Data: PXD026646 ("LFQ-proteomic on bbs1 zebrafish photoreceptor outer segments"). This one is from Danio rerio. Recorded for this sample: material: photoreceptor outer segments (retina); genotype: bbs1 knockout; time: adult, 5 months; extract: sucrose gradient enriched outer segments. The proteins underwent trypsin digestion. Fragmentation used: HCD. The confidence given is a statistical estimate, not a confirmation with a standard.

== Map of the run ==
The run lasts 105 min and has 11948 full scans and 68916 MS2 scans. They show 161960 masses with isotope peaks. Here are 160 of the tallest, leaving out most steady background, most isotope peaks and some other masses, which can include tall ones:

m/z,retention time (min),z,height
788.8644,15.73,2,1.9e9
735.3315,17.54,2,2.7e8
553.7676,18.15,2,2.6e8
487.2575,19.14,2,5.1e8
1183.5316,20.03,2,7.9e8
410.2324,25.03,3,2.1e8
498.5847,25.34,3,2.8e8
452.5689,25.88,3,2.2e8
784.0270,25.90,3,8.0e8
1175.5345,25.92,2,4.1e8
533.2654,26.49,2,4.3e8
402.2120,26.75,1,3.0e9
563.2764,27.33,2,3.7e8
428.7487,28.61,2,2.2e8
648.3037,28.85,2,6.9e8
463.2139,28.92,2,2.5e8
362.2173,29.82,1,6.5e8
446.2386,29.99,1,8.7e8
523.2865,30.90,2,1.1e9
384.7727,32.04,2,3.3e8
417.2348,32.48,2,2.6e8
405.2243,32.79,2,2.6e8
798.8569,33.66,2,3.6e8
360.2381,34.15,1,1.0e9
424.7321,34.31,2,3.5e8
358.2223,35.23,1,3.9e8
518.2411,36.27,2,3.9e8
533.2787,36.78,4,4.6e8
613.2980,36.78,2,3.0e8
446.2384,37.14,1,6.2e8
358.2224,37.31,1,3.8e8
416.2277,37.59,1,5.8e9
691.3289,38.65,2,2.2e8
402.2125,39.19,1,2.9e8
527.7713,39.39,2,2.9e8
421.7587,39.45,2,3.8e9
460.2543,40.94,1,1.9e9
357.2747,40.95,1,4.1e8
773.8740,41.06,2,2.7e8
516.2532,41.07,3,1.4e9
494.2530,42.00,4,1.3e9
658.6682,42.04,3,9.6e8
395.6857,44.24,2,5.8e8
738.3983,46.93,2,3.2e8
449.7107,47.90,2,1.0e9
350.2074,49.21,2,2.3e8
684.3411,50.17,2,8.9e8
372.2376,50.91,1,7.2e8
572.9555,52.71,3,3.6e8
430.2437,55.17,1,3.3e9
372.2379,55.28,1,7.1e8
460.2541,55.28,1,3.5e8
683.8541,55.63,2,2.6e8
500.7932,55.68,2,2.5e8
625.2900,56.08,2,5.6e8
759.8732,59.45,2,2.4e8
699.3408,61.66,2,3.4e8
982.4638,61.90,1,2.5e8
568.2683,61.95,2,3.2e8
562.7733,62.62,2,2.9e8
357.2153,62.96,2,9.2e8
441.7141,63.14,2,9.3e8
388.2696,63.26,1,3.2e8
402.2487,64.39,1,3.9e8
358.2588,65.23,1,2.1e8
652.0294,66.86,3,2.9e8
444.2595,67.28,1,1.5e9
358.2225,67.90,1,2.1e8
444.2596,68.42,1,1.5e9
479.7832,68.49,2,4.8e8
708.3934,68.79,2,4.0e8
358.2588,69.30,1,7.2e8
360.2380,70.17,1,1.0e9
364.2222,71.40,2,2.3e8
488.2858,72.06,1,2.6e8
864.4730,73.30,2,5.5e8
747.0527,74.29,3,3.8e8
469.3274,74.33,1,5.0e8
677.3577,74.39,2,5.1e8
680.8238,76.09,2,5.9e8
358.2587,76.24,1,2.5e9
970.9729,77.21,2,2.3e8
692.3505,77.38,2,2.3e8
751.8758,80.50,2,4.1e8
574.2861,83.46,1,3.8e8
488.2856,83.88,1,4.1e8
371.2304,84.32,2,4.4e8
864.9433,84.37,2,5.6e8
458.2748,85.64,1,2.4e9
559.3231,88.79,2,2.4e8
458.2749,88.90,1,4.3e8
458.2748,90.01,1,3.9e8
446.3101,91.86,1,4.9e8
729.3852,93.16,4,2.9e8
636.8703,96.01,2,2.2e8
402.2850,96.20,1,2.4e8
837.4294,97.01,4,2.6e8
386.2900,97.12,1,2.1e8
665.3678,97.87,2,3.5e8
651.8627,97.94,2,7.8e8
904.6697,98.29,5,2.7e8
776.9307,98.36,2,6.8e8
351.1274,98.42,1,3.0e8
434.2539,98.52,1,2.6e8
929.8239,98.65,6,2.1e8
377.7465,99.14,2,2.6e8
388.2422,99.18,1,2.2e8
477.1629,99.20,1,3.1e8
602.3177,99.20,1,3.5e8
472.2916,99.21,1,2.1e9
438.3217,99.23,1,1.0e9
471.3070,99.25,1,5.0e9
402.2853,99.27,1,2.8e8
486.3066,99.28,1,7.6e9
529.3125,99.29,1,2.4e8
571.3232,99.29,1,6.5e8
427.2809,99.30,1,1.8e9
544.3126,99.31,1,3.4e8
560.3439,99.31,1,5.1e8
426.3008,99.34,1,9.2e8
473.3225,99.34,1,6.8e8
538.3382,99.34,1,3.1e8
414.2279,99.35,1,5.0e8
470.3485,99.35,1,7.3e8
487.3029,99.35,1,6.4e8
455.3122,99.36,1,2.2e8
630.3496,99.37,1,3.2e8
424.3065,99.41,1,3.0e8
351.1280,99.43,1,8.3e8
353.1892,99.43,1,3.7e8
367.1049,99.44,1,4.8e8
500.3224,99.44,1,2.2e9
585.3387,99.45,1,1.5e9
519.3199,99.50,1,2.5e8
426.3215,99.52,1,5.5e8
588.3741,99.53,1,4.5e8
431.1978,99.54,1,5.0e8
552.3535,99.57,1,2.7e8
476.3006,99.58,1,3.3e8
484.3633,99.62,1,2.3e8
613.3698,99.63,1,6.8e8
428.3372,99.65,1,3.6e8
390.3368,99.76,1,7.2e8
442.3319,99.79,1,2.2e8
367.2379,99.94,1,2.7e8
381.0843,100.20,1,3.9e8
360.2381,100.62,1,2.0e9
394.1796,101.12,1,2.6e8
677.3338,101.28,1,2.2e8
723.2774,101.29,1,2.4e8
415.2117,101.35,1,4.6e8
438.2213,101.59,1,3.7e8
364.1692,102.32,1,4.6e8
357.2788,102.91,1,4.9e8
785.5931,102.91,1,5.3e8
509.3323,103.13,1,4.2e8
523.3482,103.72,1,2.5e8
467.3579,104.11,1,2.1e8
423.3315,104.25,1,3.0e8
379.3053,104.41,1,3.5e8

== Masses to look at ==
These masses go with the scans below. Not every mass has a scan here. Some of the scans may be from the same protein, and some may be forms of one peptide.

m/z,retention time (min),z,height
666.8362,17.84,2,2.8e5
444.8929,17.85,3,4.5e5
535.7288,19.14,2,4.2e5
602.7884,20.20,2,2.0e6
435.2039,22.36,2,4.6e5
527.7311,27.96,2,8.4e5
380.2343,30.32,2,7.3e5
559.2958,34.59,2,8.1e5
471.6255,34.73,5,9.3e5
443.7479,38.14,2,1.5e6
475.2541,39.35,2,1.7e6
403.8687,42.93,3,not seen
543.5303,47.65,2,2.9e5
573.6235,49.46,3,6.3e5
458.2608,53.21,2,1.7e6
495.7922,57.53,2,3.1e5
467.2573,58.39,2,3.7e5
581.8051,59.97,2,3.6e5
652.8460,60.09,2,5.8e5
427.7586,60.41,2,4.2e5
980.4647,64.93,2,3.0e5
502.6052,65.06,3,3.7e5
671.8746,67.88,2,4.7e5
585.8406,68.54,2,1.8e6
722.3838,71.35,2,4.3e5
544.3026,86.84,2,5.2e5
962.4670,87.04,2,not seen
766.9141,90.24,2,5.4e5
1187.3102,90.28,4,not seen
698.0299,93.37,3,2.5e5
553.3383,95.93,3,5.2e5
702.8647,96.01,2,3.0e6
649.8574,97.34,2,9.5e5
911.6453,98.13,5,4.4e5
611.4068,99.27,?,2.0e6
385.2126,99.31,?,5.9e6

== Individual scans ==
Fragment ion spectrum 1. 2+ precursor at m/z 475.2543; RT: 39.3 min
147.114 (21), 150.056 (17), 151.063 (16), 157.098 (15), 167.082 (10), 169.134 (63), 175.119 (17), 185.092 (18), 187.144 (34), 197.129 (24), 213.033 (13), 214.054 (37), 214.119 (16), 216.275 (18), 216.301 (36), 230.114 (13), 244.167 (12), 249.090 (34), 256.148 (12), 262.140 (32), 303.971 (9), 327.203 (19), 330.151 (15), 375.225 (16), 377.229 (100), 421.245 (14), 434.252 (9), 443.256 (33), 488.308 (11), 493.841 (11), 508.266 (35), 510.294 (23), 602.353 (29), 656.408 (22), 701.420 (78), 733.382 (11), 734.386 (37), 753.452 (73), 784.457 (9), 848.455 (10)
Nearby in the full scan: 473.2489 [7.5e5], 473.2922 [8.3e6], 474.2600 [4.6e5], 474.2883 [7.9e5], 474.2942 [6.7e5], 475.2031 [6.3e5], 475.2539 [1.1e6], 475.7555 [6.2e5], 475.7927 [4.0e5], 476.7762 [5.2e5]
Peak annotations: 147.114 is y1 +K | 262.140 is y2 +D | 375.225 is y3 +L | 488.308 is y4 +L | 602.353 is y5 +N | 701.420 is y6 +V | 848.455 is y7 +M[+15.9949] | 249.090 is b2 +TM[+15.9949] | 784.457 is y7-CH4SO | 185.092 is b2-CH4SO | 330.151 is b3-H2O | 443.256 is prec-CH4SO++ | 327.203 is internal-VNL
First choice: TM[+15.9949]VNLLDK
Match probability: 0.99
Next best: none in contention

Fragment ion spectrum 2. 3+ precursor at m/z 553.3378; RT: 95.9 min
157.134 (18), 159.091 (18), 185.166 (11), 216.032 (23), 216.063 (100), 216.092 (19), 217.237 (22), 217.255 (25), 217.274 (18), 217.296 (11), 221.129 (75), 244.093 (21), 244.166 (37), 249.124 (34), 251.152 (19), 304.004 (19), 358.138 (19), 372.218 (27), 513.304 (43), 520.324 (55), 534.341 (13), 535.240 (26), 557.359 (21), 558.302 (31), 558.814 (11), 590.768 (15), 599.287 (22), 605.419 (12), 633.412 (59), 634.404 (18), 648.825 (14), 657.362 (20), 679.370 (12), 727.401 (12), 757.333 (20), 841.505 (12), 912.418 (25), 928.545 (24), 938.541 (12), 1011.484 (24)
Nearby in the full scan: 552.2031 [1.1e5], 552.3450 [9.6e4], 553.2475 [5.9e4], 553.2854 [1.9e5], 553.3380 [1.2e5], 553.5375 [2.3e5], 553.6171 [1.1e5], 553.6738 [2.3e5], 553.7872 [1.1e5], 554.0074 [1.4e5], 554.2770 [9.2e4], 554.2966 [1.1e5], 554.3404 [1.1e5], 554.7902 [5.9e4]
Peak annotations: 244.166 is y2 +PK | 557.359 is y5 +LSL | 841.505 is y8 +GNI | 928.545 is y9 +S | 513.304 is y10++ +P | 251.152 is b2 +HL | 520.324 is b5 +LVG | 633.412 is b6 +L
First choice: HLLVGLPSGNILSLPK
Match probability: 0.90
Next best: none in contention

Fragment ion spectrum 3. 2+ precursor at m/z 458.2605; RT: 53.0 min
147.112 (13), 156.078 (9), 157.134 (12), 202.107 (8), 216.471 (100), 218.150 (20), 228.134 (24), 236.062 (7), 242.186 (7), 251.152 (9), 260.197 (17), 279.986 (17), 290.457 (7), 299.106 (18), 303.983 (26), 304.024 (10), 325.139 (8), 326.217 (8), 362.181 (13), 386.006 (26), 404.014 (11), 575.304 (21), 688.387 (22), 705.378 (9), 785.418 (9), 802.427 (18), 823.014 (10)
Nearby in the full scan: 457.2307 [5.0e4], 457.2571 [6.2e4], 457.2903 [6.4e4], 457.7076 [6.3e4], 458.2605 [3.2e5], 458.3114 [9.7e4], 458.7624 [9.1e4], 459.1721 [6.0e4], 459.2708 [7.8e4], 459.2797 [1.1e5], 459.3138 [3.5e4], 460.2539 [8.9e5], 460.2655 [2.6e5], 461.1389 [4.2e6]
Peak annotations: 147.112 is y1 +K | 218.150 is y2 +A | 575.304 is y5 +LED | 688.387 is y6 +L | 802.427 is y7 +N | 228.134 is b2 +IN
First choice: INLLEDAK
Match probability: 0.90
Next best: none in contention

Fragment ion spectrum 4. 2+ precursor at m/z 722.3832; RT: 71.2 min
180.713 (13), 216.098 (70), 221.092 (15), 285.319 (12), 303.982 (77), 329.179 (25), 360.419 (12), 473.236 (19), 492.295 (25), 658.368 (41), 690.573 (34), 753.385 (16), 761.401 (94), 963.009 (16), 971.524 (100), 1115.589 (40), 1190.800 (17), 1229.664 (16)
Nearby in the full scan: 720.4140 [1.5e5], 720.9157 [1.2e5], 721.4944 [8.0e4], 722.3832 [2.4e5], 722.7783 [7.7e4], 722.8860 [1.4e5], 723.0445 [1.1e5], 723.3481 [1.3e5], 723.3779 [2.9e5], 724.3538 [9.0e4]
Peak annotations: 492.295 is y4 | 761.401 is y7 +PGD | 971.524 is y9 +PI | 1115.589 is y11 +GS | 216.098 is b2 +SQ | 329.179 is b3 +L | 473.236 is b5 +GS
First choice: SQLGSPIPGDVAFR
Match probability: 0.90
Next best: none in contention

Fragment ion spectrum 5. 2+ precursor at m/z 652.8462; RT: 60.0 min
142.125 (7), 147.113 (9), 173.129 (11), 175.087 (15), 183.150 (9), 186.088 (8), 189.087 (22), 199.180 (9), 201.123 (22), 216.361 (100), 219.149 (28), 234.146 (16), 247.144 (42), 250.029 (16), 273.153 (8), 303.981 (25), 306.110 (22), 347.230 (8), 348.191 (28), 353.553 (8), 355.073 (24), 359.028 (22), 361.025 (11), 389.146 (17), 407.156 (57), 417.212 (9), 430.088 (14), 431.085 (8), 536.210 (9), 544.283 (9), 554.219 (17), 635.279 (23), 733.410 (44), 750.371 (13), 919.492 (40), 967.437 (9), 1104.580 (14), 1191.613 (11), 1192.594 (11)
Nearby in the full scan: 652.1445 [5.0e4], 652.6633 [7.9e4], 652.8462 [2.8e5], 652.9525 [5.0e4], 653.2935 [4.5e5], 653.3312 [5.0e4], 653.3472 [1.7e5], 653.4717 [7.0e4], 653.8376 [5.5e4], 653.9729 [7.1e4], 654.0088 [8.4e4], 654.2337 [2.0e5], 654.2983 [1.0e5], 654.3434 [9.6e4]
Peak annotations: 147.113 is y1 +K | 234.146 is y2 +S | 347.230 is y3 +L | 733.410 is y7 | 919.492 is y8 +W | 1104.580 is y10 +GQ | 1191.613 is y11 +S | 201.123 is b2 +LS | 544.283 is y10-NH3++ | 173.129 is a2
First choice: LSGQWGTEVLSK
Match probability: 0.99
Next best: none in contention

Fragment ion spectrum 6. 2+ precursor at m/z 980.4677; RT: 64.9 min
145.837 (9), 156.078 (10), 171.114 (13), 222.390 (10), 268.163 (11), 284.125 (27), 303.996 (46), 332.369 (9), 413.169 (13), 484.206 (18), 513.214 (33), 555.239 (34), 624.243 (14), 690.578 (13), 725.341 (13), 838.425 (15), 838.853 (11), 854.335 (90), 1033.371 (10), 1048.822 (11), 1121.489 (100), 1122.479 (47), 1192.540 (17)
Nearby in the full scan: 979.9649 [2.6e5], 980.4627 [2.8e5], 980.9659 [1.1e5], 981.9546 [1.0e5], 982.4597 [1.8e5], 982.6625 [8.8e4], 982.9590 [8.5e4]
Peak annotations: 156.078 is y1 +H | 513.214 is y4 +PME | 854.335 is y7 +PDE | 1121.489 is y10 +PAV | 1192.540 is y11 +A | 171.114 is b2 +VA | 838.425 is b9 | 624.243 is y5-H2O | 284.125 is internal-PAD | 413.169 is internal-PADE | 484.206 is internal-PADEA | 555.239 is internal-PADEAA
First choice: VALPADEAAPAVPDEPMEH as its M+1 isotope
Match probability: 0.90
Next best: none in contention

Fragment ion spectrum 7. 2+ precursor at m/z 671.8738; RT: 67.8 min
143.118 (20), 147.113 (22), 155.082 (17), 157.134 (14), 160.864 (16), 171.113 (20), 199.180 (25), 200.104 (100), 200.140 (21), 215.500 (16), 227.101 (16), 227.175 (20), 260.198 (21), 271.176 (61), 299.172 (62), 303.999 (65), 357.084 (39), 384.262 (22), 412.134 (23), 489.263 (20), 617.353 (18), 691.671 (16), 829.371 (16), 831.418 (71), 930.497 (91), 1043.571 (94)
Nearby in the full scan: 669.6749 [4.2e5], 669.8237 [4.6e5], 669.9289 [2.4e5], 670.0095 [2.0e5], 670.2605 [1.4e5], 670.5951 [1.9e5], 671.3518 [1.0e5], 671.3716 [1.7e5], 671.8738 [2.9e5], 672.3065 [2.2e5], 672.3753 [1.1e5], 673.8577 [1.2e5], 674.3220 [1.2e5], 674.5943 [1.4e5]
Peak annotations: 147.113 is y1 +K | 260.198 is y2 +I | 489.263 is y5 +GGD | 831.418 is y8 +NDL | 930.497 is y9 +V | 1043.571 is y10 +I | 200.104 is b3 +GAA | 299.172 is b4 +V | 271.176 is a4 | 143.118 is internal-AV-CO | 171.113 is internal-AV
First choice: GAAVIVNDLGGDIK as its M+1 isotope
Match probability: 0.99
Next best: none in contention

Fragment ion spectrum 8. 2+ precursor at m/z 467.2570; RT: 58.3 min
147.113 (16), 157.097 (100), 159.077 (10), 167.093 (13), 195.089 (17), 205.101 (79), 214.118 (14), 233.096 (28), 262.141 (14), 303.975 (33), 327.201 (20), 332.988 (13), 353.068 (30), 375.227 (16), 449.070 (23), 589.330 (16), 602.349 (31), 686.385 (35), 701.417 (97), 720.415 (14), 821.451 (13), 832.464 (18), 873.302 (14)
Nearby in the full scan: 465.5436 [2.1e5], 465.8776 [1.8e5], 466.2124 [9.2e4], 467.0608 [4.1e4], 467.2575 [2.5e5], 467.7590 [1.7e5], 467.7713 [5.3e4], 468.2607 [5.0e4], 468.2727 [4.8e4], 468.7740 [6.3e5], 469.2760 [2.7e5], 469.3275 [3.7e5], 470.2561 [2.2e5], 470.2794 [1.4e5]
Compared with scan 1, this peptide measures about 15.99 Da lighter. Shared peaks include that scan's y1, y2, y3, y5 and y6. Shifted by that mass: that scan's b2 to 233.096, y7 to 832.464.
Peak annotations: 147.113 is y1 +K | 262.141 is y2 +D | 375.227 is y3 +L | 602.349 is y5 +NL | 701.417 is y6 +V | 832.464 is y7 +M | 233.096 is b2 +TM | 205.101 is a2 | 214.118 is internal-VN | 327.201 is internal-VNL
First choice: TMVNLLDK
Match probability: 0.99
Next best: none in contention

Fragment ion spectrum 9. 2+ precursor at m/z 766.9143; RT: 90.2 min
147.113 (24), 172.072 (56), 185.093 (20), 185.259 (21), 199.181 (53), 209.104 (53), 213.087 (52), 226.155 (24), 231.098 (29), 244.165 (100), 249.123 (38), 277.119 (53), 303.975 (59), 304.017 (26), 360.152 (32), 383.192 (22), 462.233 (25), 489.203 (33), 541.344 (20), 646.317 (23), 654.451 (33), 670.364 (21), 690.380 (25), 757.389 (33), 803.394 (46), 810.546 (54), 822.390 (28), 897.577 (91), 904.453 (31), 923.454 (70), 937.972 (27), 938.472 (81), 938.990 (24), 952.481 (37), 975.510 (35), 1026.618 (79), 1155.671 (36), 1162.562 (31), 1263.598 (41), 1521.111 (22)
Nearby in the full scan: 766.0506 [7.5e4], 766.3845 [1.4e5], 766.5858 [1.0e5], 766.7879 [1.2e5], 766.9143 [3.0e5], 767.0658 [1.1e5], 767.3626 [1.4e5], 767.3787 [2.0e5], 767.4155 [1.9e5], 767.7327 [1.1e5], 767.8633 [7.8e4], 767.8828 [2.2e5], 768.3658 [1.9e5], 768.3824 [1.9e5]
Peak annotations: 147.113 is y1 +K | 244.165 is y2 +P | 654.451 is y6 | 810.546 is y8 +GV | 897.577 is y9 +S | 1026.618 is y10 +E | 1155.671 is y11 +E | 231.098 is b2 +ET | 226.155 is y2-H2O | 213.087 is b2-H2O | 360.152 is b3-H2O | 489.203 is b4-H2O
First choice: ETFEESGVLLALPK
Match probability: 0.99
Next best: none in contention

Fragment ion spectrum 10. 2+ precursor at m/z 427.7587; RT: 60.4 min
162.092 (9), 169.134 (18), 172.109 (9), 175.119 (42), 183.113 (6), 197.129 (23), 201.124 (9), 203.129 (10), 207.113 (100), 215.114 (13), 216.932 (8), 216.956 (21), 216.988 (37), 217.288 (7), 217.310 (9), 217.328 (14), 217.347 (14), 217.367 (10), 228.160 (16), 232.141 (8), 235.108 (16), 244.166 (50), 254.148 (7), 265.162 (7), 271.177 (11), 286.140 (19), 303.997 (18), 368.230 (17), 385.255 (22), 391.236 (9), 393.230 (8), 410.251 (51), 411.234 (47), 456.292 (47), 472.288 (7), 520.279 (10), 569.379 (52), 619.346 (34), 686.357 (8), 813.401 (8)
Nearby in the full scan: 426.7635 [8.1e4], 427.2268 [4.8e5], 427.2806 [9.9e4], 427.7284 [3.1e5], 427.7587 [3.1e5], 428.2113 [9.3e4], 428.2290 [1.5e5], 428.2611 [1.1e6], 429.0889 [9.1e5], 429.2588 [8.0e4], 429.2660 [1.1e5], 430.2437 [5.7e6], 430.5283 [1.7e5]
Peak annotations: 175.119 is y1 +R | 385.255 is y3 +PL | 456.292 is y4 +A | 569.379 is y5 +I | 286.140 is b3 +DGL | 271.177 is y2-NH3 | 368.230 is y3-NH3
First choice: DGLIAPLR
Match probability: 0.75
Next best: anything else (prob. 0.25)

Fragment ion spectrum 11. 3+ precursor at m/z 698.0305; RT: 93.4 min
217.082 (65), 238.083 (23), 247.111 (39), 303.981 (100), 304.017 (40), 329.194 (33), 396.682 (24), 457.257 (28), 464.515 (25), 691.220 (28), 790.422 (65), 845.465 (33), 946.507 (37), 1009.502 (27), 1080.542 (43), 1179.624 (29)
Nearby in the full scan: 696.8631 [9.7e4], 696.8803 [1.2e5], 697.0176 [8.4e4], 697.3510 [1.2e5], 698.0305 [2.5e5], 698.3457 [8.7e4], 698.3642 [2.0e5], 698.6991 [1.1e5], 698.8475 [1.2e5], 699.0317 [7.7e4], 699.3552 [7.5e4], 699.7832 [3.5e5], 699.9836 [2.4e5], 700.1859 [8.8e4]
Peak annotations: 329.194 is y3 +PGR | 457.257 is y4 +Q | 845.465 is y7 +FLQ | 946.507 is y8 +T | 247.111 is b2 +VM[+15.9949]
First choice: VM[+15.9949]VQTEDLTLTFLQQPGR
Match probability: 0.90
Next best: none in contention

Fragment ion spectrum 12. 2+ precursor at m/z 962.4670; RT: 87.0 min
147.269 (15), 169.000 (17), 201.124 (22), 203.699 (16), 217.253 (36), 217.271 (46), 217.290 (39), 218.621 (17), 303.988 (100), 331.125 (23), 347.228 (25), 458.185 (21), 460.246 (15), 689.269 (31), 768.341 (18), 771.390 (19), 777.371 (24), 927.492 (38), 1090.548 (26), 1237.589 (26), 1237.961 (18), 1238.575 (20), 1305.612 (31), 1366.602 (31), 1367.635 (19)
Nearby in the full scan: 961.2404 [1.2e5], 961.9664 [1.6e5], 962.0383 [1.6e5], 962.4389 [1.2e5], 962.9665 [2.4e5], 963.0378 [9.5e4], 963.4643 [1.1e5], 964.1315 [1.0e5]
Peak annotations: 347.228 is y3 +SIK | 927.492 is y8 | 1090.548 is y9 +Y | 1237.589 is y10 +M[+15.9949] | 201.124 is b2 +IS | 331.125 is internal-SQD
First choice: ISQDLEM[+15.9949]YGVNYFSIK as its M+1 isotope
Match probability: 0.90
Next best: none in contention

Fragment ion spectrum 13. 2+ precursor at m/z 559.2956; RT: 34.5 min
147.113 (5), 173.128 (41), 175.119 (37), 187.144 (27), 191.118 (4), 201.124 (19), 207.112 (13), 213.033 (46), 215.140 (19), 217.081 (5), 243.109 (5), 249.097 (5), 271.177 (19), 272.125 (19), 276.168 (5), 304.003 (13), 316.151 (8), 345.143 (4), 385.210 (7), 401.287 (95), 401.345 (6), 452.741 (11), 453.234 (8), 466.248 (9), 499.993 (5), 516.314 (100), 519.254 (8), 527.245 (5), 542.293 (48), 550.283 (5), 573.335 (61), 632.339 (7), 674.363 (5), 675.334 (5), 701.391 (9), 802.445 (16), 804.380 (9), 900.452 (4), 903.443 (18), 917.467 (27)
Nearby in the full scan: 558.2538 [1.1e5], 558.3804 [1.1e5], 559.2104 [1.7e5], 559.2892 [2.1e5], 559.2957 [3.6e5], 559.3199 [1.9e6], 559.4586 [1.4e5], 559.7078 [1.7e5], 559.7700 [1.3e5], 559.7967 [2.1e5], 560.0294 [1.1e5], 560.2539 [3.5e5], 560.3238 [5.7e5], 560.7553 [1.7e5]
Peak annotations: 175.119 is y1 +R | 276.168 is y2 +T | 573.335 is y5 +PSL | 701.391 is y6 +Q | 802.445 is y7 +T | 917.467 is y8 +D | 201.124 is b2 +SL | 316.151 is b3 +D | 900.452 is y8-NH3 | 527.245 is b5-H2O | 173.128 is a2 | 550.283 is prec-H2O++ | 345.143 is internal-DTQ
First choice: SLDTQPSLTR
Match probability: 0.99
Next best: none in contention

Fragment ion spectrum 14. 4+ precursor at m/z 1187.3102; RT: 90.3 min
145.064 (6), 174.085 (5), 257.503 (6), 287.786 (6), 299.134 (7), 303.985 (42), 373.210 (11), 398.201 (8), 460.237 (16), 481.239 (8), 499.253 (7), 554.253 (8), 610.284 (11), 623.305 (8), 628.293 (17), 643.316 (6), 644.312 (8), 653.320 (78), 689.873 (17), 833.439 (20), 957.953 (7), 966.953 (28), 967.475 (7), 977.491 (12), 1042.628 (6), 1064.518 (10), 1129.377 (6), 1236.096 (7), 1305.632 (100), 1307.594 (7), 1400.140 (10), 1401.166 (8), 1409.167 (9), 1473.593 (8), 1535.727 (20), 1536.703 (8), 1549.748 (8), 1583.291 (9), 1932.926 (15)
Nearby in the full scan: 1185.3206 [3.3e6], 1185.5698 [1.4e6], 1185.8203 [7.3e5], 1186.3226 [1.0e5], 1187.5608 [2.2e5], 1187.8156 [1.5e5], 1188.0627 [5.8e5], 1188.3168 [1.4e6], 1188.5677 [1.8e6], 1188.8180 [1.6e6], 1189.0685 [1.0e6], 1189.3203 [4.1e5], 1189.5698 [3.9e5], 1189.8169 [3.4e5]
Peak annotations: nothing assigned
First choice: no confident match

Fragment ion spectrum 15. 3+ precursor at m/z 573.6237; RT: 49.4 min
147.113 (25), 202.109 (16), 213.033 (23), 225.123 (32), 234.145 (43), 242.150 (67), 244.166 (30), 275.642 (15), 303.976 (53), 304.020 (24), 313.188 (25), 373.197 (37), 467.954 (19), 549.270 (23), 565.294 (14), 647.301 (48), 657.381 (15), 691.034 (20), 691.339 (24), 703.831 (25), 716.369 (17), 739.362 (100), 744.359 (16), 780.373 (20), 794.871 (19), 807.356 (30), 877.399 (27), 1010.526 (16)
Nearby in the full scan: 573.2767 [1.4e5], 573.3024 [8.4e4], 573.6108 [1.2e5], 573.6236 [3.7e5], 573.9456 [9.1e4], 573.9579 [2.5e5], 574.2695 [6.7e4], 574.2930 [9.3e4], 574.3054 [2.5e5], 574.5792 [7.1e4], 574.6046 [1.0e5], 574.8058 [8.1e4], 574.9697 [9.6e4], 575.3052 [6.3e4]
Peak annotations: 147.113 is y1 +K | 234.145 is y2 +S | 691.339 is y6 | 877.399 is y8 +AD | 647.301 is y12++ | 739.362 is y14++ +AL | 242.150 is b2 +LQ | 313.188 is b3 +A | 794.871 is y15-NH3++ | 225.123 is b2-NH3 | 1010.526 is b10-H2O
First choice: LQALSSELADARDDSK
Match probability: 0.90
Next best: none in contention

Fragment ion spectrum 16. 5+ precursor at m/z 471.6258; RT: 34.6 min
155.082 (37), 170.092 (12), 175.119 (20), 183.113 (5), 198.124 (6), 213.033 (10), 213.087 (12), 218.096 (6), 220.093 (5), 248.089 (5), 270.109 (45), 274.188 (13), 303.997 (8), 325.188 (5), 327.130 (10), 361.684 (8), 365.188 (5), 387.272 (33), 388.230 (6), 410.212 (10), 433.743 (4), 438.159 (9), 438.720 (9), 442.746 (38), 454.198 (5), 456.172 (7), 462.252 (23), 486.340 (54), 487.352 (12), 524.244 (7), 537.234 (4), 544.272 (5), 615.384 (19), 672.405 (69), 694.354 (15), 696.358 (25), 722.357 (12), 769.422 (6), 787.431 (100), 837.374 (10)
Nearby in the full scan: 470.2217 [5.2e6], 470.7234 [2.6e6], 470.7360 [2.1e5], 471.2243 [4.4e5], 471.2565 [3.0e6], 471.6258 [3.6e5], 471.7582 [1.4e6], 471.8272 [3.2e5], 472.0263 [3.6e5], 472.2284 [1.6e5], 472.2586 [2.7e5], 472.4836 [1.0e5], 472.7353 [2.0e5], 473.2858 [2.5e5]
Peak annotations: nothing assigned
First choice: no confident match
Seems to contain ions of: GPDGEVLVR, 2+, precursor 471.26. Ions: 155.082 is b2 | 175.119 is y1 | 270.109 is b3 | 274.188 is y2 | 327.130 is b4 | 387.272 is y3 | 456.172 is b5 | 486.340 is y4 | 615.384 is y5 | 672.405 is y6 | 787.431 is y7

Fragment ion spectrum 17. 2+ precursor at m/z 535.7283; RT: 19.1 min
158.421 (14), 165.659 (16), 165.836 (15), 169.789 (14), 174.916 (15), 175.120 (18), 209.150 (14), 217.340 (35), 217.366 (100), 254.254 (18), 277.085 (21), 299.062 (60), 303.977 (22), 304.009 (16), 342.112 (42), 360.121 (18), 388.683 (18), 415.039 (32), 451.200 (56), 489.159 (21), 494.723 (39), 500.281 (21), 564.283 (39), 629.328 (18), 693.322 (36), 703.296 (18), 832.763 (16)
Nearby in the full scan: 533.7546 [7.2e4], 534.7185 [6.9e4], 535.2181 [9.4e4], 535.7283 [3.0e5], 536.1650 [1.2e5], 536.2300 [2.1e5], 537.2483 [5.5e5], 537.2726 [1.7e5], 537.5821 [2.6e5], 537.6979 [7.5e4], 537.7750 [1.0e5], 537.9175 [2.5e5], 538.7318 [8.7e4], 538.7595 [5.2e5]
Peak annotations: 175.120 is y1 +R | 451.200 is y3 +M[+15.9949]E | 564.283 is y4 +L | 693.322 is y5 +E | 500.281 is y4-CH4SO | 629.328 is y5-CH4SO | 360.121 is b3-H2O | 489.159 is b4-H2O | 703.296 is b6-CH4SO
First choice: ETM[+15.9949]ELM[+15.9949]ER
Match probability: 0.99
Next best: none in contention

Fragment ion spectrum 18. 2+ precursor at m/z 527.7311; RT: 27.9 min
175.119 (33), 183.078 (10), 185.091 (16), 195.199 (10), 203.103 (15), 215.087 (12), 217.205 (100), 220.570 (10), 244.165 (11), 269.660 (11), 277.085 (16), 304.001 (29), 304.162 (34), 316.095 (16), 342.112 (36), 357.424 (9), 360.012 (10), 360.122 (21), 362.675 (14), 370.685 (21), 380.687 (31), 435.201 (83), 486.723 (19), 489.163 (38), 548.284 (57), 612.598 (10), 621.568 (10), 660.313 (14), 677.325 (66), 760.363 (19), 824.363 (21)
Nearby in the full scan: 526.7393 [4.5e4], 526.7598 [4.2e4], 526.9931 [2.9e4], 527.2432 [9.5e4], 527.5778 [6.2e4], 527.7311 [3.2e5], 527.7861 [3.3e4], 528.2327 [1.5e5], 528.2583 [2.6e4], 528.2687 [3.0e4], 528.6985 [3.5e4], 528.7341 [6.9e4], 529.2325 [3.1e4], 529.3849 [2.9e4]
Against scan 17, this peptide measures about 15.99 Da lighter. Recurring here: that scan's y1. Shifted by that mass: scan 17's y3 to 435.201, y4 to 548.284, y5 to 677.325.
Peak annotations: 175.119 is y1 +R | 304.162 is y2 +E | 435.201 is y3 +M | 548.284 is y4 +L | 677.325 is y5 +E | 824.363 is y6 +M[+15.9949] | 760.363 is y6-CH4SO | 360.122 is b3-H2O | 489.163 is b4-H2O | 203.103 is a2 | 277.085 is internal-M[+15.9949]E
First choice: ETM[+15.9949]ELMER
Match probability: 0.99
Next best: none in contention

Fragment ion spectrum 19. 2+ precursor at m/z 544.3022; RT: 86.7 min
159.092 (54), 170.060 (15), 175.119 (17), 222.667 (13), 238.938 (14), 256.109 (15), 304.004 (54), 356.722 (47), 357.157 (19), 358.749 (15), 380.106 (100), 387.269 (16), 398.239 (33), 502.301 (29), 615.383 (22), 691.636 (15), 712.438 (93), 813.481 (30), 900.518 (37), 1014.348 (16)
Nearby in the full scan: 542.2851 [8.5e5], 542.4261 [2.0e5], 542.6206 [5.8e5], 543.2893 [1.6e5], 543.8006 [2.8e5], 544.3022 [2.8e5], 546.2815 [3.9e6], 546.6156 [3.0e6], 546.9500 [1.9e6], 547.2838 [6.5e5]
Peak annotations: 175.119 is y1 +R | 387.269 is y3 +VL | 502.301 is y4 +D | 615.383 is y5 +L | 712.438 is y6 +P | 356.722 is y6++ | 813.481 is y7 +T | 900.518 is y8 +S | 398.239 is y7-H2O++ | 256.109 is b2-H2O | 357.157 is b3-H2O | 159.092 is imm. W
First choice: WSTPLDVLR as its M+1 isotope
Match probability: 0.99
Next best: none in contention

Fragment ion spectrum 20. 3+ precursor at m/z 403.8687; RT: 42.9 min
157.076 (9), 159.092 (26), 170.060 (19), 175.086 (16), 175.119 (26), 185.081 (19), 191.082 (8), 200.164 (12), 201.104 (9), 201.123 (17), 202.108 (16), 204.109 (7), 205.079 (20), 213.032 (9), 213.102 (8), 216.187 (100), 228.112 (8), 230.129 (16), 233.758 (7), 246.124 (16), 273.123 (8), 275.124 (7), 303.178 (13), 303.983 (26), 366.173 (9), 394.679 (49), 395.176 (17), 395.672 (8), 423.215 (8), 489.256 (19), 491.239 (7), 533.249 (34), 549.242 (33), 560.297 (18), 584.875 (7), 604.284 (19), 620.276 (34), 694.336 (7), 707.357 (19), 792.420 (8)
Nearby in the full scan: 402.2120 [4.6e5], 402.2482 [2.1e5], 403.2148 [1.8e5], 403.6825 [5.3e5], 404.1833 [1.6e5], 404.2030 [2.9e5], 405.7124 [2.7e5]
Peak annotations: 175.119 is y1 +R | 303.178 is y2 +Q | 489.256 is y3 +W | 560.297 is y4 +A | 707.357 is y5 +F | 491.239 is y7++ +HH | 366.173 is b3 +DLH | 201.123 is a2 | 533.249 is internal-FAWQ | 159.092 is imm. W
First choice: DLHHFAWQR
Match probability: 0.99
Next best: none in contention

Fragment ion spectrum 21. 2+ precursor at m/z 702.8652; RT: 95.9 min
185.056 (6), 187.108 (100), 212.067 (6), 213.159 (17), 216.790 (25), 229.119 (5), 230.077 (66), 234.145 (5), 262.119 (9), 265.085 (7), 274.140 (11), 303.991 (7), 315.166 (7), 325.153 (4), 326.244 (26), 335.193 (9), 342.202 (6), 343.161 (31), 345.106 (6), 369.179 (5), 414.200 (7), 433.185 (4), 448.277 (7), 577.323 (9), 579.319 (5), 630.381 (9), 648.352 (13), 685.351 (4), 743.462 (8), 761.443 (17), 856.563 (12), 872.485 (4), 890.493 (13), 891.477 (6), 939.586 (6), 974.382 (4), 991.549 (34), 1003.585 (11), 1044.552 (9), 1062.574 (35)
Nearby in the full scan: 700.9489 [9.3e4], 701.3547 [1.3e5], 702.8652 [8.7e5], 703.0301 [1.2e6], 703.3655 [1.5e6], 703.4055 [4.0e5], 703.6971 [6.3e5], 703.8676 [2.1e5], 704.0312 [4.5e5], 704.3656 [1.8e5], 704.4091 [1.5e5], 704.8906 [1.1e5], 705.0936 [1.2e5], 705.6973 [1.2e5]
Peak annotations: 234.145 is y2 +SK | 335.193 is y3 +T | 448.277 is y4 +L | 577.323 is y5 +E | 648.352 is y6 +A | 761.443 is y7 +L | 890.493 is y8 +E | 1062.574 is y10 +AT | 230.077 is b2 +DN | 343.161 is b3 +L | 414.200 is b4 +A | 872.485 is y8-H2O | 1044.552 is y10-H2O | 579.319 is y11-H2O++ | 212.067 is b2-H2O | 325.153 is b3-H2O | 315.166 is a3
First choice: DNLATELAELTSK
Match probability: 0.99
Next best: none in contention

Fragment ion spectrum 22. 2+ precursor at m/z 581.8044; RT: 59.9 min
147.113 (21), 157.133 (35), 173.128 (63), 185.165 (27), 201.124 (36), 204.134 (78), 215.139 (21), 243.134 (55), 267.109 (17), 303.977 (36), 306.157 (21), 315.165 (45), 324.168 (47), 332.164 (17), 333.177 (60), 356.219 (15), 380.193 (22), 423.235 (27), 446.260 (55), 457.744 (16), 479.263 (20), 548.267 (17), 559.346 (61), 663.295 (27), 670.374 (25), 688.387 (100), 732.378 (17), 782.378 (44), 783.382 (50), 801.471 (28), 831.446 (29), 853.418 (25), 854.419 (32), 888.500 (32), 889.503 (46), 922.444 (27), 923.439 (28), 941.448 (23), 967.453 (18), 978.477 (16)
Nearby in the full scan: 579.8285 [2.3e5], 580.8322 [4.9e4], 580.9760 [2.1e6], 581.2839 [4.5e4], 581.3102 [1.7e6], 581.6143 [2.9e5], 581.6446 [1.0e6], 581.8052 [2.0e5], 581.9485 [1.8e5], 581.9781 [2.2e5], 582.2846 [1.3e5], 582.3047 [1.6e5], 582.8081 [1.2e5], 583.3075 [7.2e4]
Peak annotations: 147.113 is y1 +K | 732.378 is y6 | 831.446 is y7 +V | 978.477 is y8 +M[+15.9949] | 332.164 is b3 +AIM[+15.9949] | 157.133 is a2
First choice: AIM[+15.9949]VEVDLEK
Match probability: 0.70
Next best: anything else (prob. 0.30)
Probable second peptide in the scan: VSHVSTGGGASLELLEGK, 3+, precursor 580.98. Ions: 204.134 is y2 | 324.168 is b3 | 333.177 is y3 | 423.235 is b4 | 446.260 is y4 | 559.346 is y5 | 688.387 is y6 | 782.378 is b9 | 801.471 is y7 | 853.418 is b10 | 888.500 is y8

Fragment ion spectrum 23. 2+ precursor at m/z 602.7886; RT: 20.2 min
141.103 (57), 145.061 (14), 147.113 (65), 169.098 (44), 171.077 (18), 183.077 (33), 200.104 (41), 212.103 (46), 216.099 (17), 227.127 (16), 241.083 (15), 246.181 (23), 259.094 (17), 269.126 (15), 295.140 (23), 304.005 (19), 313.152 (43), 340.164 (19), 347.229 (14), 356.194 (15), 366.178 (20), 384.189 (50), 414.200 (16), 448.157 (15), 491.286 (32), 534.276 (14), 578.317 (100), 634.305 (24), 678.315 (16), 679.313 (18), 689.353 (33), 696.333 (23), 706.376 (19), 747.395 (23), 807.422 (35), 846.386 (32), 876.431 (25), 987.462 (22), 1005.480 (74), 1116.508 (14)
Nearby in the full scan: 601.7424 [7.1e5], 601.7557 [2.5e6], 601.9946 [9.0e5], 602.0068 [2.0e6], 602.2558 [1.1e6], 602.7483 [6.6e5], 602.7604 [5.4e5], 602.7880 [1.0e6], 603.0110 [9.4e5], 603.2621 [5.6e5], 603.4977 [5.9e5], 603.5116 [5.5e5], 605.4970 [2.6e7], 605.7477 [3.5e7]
Peak annotations: 147.113 is y1 +K | 634.305 is y5 | 747.395 is y6 +L | 876.431 is y7 +E | 1005.480 is y8 +E | 200.104 is b2 +AQ | 987.462 is y8-H2O | 1116.508 is y9-NH3 | 183.077 is b2-NH3
First choice: AQEELEEQTK
Match probability: 0.99
Next best: none in contention

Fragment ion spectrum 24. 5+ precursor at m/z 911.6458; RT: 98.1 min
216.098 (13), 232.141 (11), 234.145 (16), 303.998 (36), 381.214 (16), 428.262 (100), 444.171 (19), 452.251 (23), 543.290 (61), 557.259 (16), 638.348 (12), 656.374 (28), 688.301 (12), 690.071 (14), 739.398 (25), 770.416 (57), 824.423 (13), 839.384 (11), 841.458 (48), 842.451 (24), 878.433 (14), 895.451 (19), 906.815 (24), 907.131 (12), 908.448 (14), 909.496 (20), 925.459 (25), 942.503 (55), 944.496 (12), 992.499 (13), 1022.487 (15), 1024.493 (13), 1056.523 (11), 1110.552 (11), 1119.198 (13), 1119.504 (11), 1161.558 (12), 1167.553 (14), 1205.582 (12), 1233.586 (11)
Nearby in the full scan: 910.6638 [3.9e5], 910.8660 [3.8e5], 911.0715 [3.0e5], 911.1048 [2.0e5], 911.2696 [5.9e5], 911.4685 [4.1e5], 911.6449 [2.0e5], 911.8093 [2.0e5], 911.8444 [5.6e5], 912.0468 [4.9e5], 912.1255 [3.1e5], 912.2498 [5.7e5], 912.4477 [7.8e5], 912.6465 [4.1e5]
Peak annotations: nothing assigned
First choice: not identified

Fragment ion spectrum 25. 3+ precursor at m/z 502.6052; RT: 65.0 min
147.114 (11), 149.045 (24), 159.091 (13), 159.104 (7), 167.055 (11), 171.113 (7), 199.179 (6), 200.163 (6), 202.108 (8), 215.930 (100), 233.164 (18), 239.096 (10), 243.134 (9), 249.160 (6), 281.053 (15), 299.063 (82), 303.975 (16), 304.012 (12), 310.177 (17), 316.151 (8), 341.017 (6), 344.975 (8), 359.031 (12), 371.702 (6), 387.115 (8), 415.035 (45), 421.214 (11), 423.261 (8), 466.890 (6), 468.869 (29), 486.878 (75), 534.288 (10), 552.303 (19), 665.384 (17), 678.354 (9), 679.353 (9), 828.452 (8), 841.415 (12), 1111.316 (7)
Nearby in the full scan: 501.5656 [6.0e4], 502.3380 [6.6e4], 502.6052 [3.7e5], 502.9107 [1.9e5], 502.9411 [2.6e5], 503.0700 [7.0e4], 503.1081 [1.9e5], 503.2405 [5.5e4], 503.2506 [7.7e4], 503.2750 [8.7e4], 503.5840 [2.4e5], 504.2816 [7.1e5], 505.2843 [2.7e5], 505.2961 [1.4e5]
Peak annotations: 147.114 is y1 +K | 310.177 is y2 +Y | 423.261 is y3 +L | 552.303 is y4 +E | 665.384 is y5 +L | 828.452 is y6 +Y | 678.354 is b6 | 841.415 is b7 +Y | 421.214 is b7++ | 534.288 is y4-H2O | 199.179 is a2
First choice: LLHGEQYLELYK
Match probability: 0.99
Next best: none in contention

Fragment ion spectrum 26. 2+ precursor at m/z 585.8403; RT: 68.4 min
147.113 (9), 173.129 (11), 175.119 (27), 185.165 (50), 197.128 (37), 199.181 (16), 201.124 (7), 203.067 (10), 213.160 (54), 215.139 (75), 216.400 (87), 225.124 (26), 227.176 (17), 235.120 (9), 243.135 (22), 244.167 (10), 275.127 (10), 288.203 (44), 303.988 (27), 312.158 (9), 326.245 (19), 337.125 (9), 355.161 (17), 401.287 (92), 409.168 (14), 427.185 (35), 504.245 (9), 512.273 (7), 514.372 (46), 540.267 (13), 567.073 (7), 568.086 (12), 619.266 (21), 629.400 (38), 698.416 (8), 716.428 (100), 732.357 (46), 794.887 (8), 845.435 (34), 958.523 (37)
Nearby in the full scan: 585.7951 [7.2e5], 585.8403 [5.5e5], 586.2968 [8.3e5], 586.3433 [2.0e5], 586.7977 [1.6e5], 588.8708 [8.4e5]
Peak annotations: 147.113 is y1 +K | 504.245 is y4 +DQN | 619.266 is y5 +D | 732.357 is y6 +I | 845.435 is y7 +L | 958.523 is y8 +L | 213.160 is b2 +VL | 326.245 is b3 +L | 185.165 is a2
First choice: VLLLIDDQNK
Match probability: 0.99
Next best: none in contention

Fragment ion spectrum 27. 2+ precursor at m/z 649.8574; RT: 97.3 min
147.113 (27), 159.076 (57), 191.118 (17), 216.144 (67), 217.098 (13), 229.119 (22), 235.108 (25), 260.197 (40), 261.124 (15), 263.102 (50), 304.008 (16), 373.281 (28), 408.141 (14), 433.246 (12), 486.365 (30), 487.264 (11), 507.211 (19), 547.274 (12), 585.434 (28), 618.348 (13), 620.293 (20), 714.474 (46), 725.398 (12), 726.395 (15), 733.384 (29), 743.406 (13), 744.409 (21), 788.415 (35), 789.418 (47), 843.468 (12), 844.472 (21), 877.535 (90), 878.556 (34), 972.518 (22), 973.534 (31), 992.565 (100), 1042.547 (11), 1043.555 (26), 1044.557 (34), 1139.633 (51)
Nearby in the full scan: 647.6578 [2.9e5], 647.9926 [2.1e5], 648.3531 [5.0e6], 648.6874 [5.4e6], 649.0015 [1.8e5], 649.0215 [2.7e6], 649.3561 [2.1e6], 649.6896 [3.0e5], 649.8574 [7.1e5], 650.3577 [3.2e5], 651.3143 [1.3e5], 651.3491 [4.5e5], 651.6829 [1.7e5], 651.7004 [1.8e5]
Peak annotations: 147.113 is y1 +K | 260.197 is y2 +L | 373.281 is y3 +L | 486.365 is y4 +L | 585.434 is y5 +V | 714.474 is y6 +E | 877.535 is y7 +Y | 992.565 is y8 +D | 1139.633 is y9 +F | 159.076 is b2 +SA | 229.119 is internal-EV | 235.108 is internal-FD-CO | 263.102 is internal-FD | 408.141 is internal-DYE | 507.211 is internal-DYEV
First choice: SAFDYEVLLLK as its M+1 isotope
Match probability: 0.99
Next best: none in contention

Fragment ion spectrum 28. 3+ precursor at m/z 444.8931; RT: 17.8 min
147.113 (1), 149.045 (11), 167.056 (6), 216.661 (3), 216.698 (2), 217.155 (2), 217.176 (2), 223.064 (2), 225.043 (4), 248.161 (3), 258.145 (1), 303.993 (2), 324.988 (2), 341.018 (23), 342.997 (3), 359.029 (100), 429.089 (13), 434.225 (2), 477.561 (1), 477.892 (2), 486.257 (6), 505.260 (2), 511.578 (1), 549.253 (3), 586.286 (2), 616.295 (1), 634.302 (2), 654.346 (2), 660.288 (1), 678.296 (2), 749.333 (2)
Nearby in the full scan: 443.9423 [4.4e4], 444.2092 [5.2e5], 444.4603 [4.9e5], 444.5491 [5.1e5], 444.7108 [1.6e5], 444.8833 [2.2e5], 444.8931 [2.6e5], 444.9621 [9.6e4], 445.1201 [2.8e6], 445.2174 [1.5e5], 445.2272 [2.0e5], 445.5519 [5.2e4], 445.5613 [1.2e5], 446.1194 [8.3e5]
Peak annotations: 147.113 is y1 +K | 248.161 is y2 +T | 505.260 is y4 +EQ | 634.302 is y5 +E | 586.286 is b5 | 616.295 is y5-H2O
First choice: KAQEELEEQTK
Match probability: 0.90
Next best: none in contention

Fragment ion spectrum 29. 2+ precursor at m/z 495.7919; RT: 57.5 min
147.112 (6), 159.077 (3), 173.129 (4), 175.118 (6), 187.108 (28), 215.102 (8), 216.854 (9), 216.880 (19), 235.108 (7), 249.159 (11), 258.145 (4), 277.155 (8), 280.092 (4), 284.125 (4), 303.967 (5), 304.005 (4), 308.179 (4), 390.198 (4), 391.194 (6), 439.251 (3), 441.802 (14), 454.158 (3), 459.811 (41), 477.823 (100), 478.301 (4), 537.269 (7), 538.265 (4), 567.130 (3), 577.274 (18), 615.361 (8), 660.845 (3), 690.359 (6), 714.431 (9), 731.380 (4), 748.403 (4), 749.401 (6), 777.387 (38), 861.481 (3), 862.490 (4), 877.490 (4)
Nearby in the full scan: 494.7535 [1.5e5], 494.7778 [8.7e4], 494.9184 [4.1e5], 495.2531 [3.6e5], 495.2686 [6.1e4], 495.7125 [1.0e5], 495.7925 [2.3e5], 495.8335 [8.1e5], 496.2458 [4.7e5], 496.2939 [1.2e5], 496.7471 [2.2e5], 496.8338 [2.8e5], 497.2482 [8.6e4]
Peak annotations: 147.112 is y1 +K | 478.301 is y4 +AFL | 615.361 is y5 +H | 308.179 is y5++ | 714.431 is y6 +V | 877.490 is y7 +Y | 439.251 is y7++ | 277.155 is b2 +LY | 731.380 is b6 | 249.159 is a2
First choice: LYVHAFLK
Match probability: 0.90
Next best: none in contention

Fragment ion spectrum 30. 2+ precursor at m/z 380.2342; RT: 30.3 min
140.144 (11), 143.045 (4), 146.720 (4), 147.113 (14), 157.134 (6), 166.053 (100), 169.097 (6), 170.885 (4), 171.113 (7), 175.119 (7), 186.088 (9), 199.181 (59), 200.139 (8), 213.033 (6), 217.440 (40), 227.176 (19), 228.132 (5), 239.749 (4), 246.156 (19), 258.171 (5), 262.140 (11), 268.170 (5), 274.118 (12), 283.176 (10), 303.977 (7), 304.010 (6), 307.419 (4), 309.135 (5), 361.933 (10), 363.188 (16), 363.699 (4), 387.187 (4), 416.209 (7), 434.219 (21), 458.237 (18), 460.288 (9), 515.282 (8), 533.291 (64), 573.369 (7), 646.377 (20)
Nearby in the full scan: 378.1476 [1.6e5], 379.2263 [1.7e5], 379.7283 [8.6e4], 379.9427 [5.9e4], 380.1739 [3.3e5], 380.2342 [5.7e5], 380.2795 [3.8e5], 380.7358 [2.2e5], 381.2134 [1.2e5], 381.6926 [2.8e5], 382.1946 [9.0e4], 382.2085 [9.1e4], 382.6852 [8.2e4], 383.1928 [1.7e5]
Peak annotations: 147.113 is y1 +K | 262.140 is y2 +D | 363.188 is y3 +T | 533.291 is y5 +VA | 646.377 is y6 +L | 227.176 is b2 +LL | 416.209 is y4-H2O | 515.282 is y5-H2O | 199.181 is a2 | 171.113 is internal-VA | 387.187 is internal-VATD
First choice: LLVATDK
Match probability: 0.95
Next best: none in contention

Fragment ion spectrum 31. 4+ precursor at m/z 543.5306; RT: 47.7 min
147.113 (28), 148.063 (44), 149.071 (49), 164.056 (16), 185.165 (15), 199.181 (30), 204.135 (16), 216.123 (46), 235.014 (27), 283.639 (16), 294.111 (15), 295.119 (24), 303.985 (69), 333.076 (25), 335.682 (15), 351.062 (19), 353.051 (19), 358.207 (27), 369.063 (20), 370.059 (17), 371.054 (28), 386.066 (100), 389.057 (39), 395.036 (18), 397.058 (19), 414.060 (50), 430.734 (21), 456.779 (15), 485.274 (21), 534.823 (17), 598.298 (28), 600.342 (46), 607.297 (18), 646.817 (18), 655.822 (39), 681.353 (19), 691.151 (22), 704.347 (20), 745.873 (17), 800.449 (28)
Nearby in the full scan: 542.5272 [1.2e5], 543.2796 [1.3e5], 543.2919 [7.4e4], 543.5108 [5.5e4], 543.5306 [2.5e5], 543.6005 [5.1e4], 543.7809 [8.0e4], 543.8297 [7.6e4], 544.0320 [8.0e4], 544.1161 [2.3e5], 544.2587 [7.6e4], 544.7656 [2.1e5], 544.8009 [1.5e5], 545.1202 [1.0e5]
Peak annotations: 147.113 is y1 +K | 358.207 is y3 +PN | 600.342 is y6 +GGK | 430.734 is y8++ +PY | 607.297 is y11++ +HTD | 681.353 is b6 | 598.298 is b10++ | 655.822 is b11++ +D | 704.347 is b12++ +P | 646.817 is b11-H2O++
First choice: HLDTTIIYHTDPYGGKPNK as its M+1 isotope
Match probability: 0.85
Next best: anything else (prob. 0.15)

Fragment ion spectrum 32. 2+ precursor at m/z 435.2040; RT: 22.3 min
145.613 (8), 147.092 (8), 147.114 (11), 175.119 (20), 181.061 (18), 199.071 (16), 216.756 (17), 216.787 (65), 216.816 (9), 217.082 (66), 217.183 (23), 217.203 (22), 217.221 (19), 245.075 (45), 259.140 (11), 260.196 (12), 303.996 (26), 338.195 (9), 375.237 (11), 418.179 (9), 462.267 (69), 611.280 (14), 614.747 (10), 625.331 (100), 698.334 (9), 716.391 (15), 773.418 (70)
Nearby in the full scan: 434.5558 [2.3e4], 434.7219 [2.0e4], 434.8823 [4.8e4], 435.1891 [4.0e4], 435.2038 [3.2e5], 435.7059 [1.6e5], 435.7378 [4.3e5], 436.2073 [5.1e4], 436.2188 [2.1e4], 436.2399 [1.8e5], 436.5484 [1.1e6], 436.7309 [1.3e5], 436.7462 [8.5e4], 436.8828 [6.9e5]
Peak annotations: 175.119 is y1 +R | 375.237 is y3 +VT | 462.267 is y4 +S | 625.331 is y5 +Y | 245.075 is b2 +DE | 259.140 is y2-NH3 | 217.082 is a2
First choice: DEYSVTR
Match probability: 0.95
Next best: none in contention

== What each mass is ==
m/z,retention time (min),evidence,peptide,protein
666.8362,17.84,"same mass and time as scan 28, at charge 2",KAQEELEEQTK,msnb
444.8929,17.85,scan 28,KAQEELEEQTK,msnb
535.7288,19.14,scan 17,ETM[+15.9949]ELM[+15.9949]ER,msnb
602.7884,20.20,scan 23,AQEELEEQTK,msnb
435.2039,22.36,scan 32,DEYSVTR,nudt19
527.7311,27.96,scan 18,ETM[+15.9949]ELMER,msnb
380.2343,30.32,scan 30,LLVATDK,emc1
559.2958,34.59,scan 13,SLDTQPSLTR,nudt19
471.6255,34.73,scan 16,unknown,-
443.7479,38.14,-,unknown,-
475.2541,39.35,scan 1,TM[+15.9949]VNLLDK,capn1a
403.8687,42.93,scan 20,DLHHFAWQR,nudt19
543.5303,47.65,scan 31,HLDTTIIYHTDPYGGKPNK as its M+1 isotope,emc1
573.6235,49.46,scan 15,LQALSSELADARDDSK,msnb
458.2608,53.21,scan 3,INLLEDAK,msnb
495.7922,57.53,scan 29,LYVHAFLK,emc1
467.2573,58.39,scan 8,TMVNLLDK,capn1a
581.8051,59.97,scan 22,AIM[+15.9949]VEVDLEK (uncertain),"msnb, if the peptide is right"
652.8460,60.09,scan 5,LSGQWGTEVLSK,nudt19
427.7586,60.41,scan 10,DGLIAPLR (uncertain),"emc1, if the peptide is right"
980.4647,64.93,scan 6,VALPADEAAPAVPDEPMEH as its M+1 isotope,psma1
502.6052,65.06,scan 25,LLHGEQYLELYK,hsd17b4
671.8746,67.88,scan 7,GAAVIVNDLGGDIK as its M+1 isotope,hsd17b4
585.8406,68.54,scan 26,VLLLIDDQNK,emc1
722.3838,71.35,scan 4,SQLGSPIPGDVAFR,nudt19
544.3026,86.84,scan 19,WSTPLDVLR as its M+1 isotope,nudt19
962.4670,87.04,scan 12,ISQDLEM[+15.9949]YGVNYFSIK as its M+1 isotope,msnb
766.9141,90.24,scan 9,ETFEESGVLLALPK,nudt19
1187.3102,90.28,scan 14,unknown,-
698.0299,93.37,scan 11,VM[+15.9949]VQTEDLTLTFLQQPGR,emc1
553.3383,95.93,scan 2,HLLVGLPSGNILSLPK,emc1
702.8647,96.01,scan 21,DNLATELAELTSK,msnb
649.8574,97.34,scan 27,SAFDYEVLLLK as its M+1 isotope,nudt19
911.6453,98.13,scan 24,unknown,-
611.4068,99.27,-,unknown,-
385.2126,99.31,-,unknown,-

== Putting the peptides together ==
- Scans 2, 11, 26, 29, 30 and 31: 6 peptides of ER membrane protein complex subunit 1 (emc1, A0A8M9PDY1). These scans cover residues 54-60, 359-385, 394-411, 610-619 and 831-846 of its 964 residues. Scan 10 may belong here too.
- Scans 3, 12, 15, 17, 18, 21, 23 and 28: 7 peptides of Moesin b (msnb, E7F638). These scans cover residues 192-207, 341-348, 358-368, 413-433 and 522-537 of its 577 residues. Scan 22 may belong here too.
- Scans 4, 5, 9, 13, 19, 20, 27 and 32: 8 peptides of Acyl-coenzyme A diphosphatase NUDT19 isoform X1 (nudt19, A0AC58G0J5). These scans cover residues 43-53, 115-128, 134-154, 157-178, 252-260 and 288-296 of its 397 residues.
- Scans 7 and 25: 2 peptides of Peroxisomal multifunctional enzyme type 2 (hsd17b4, Q8AYH1). These scans cover residues 33-46 and 397-408 of its 725 residues.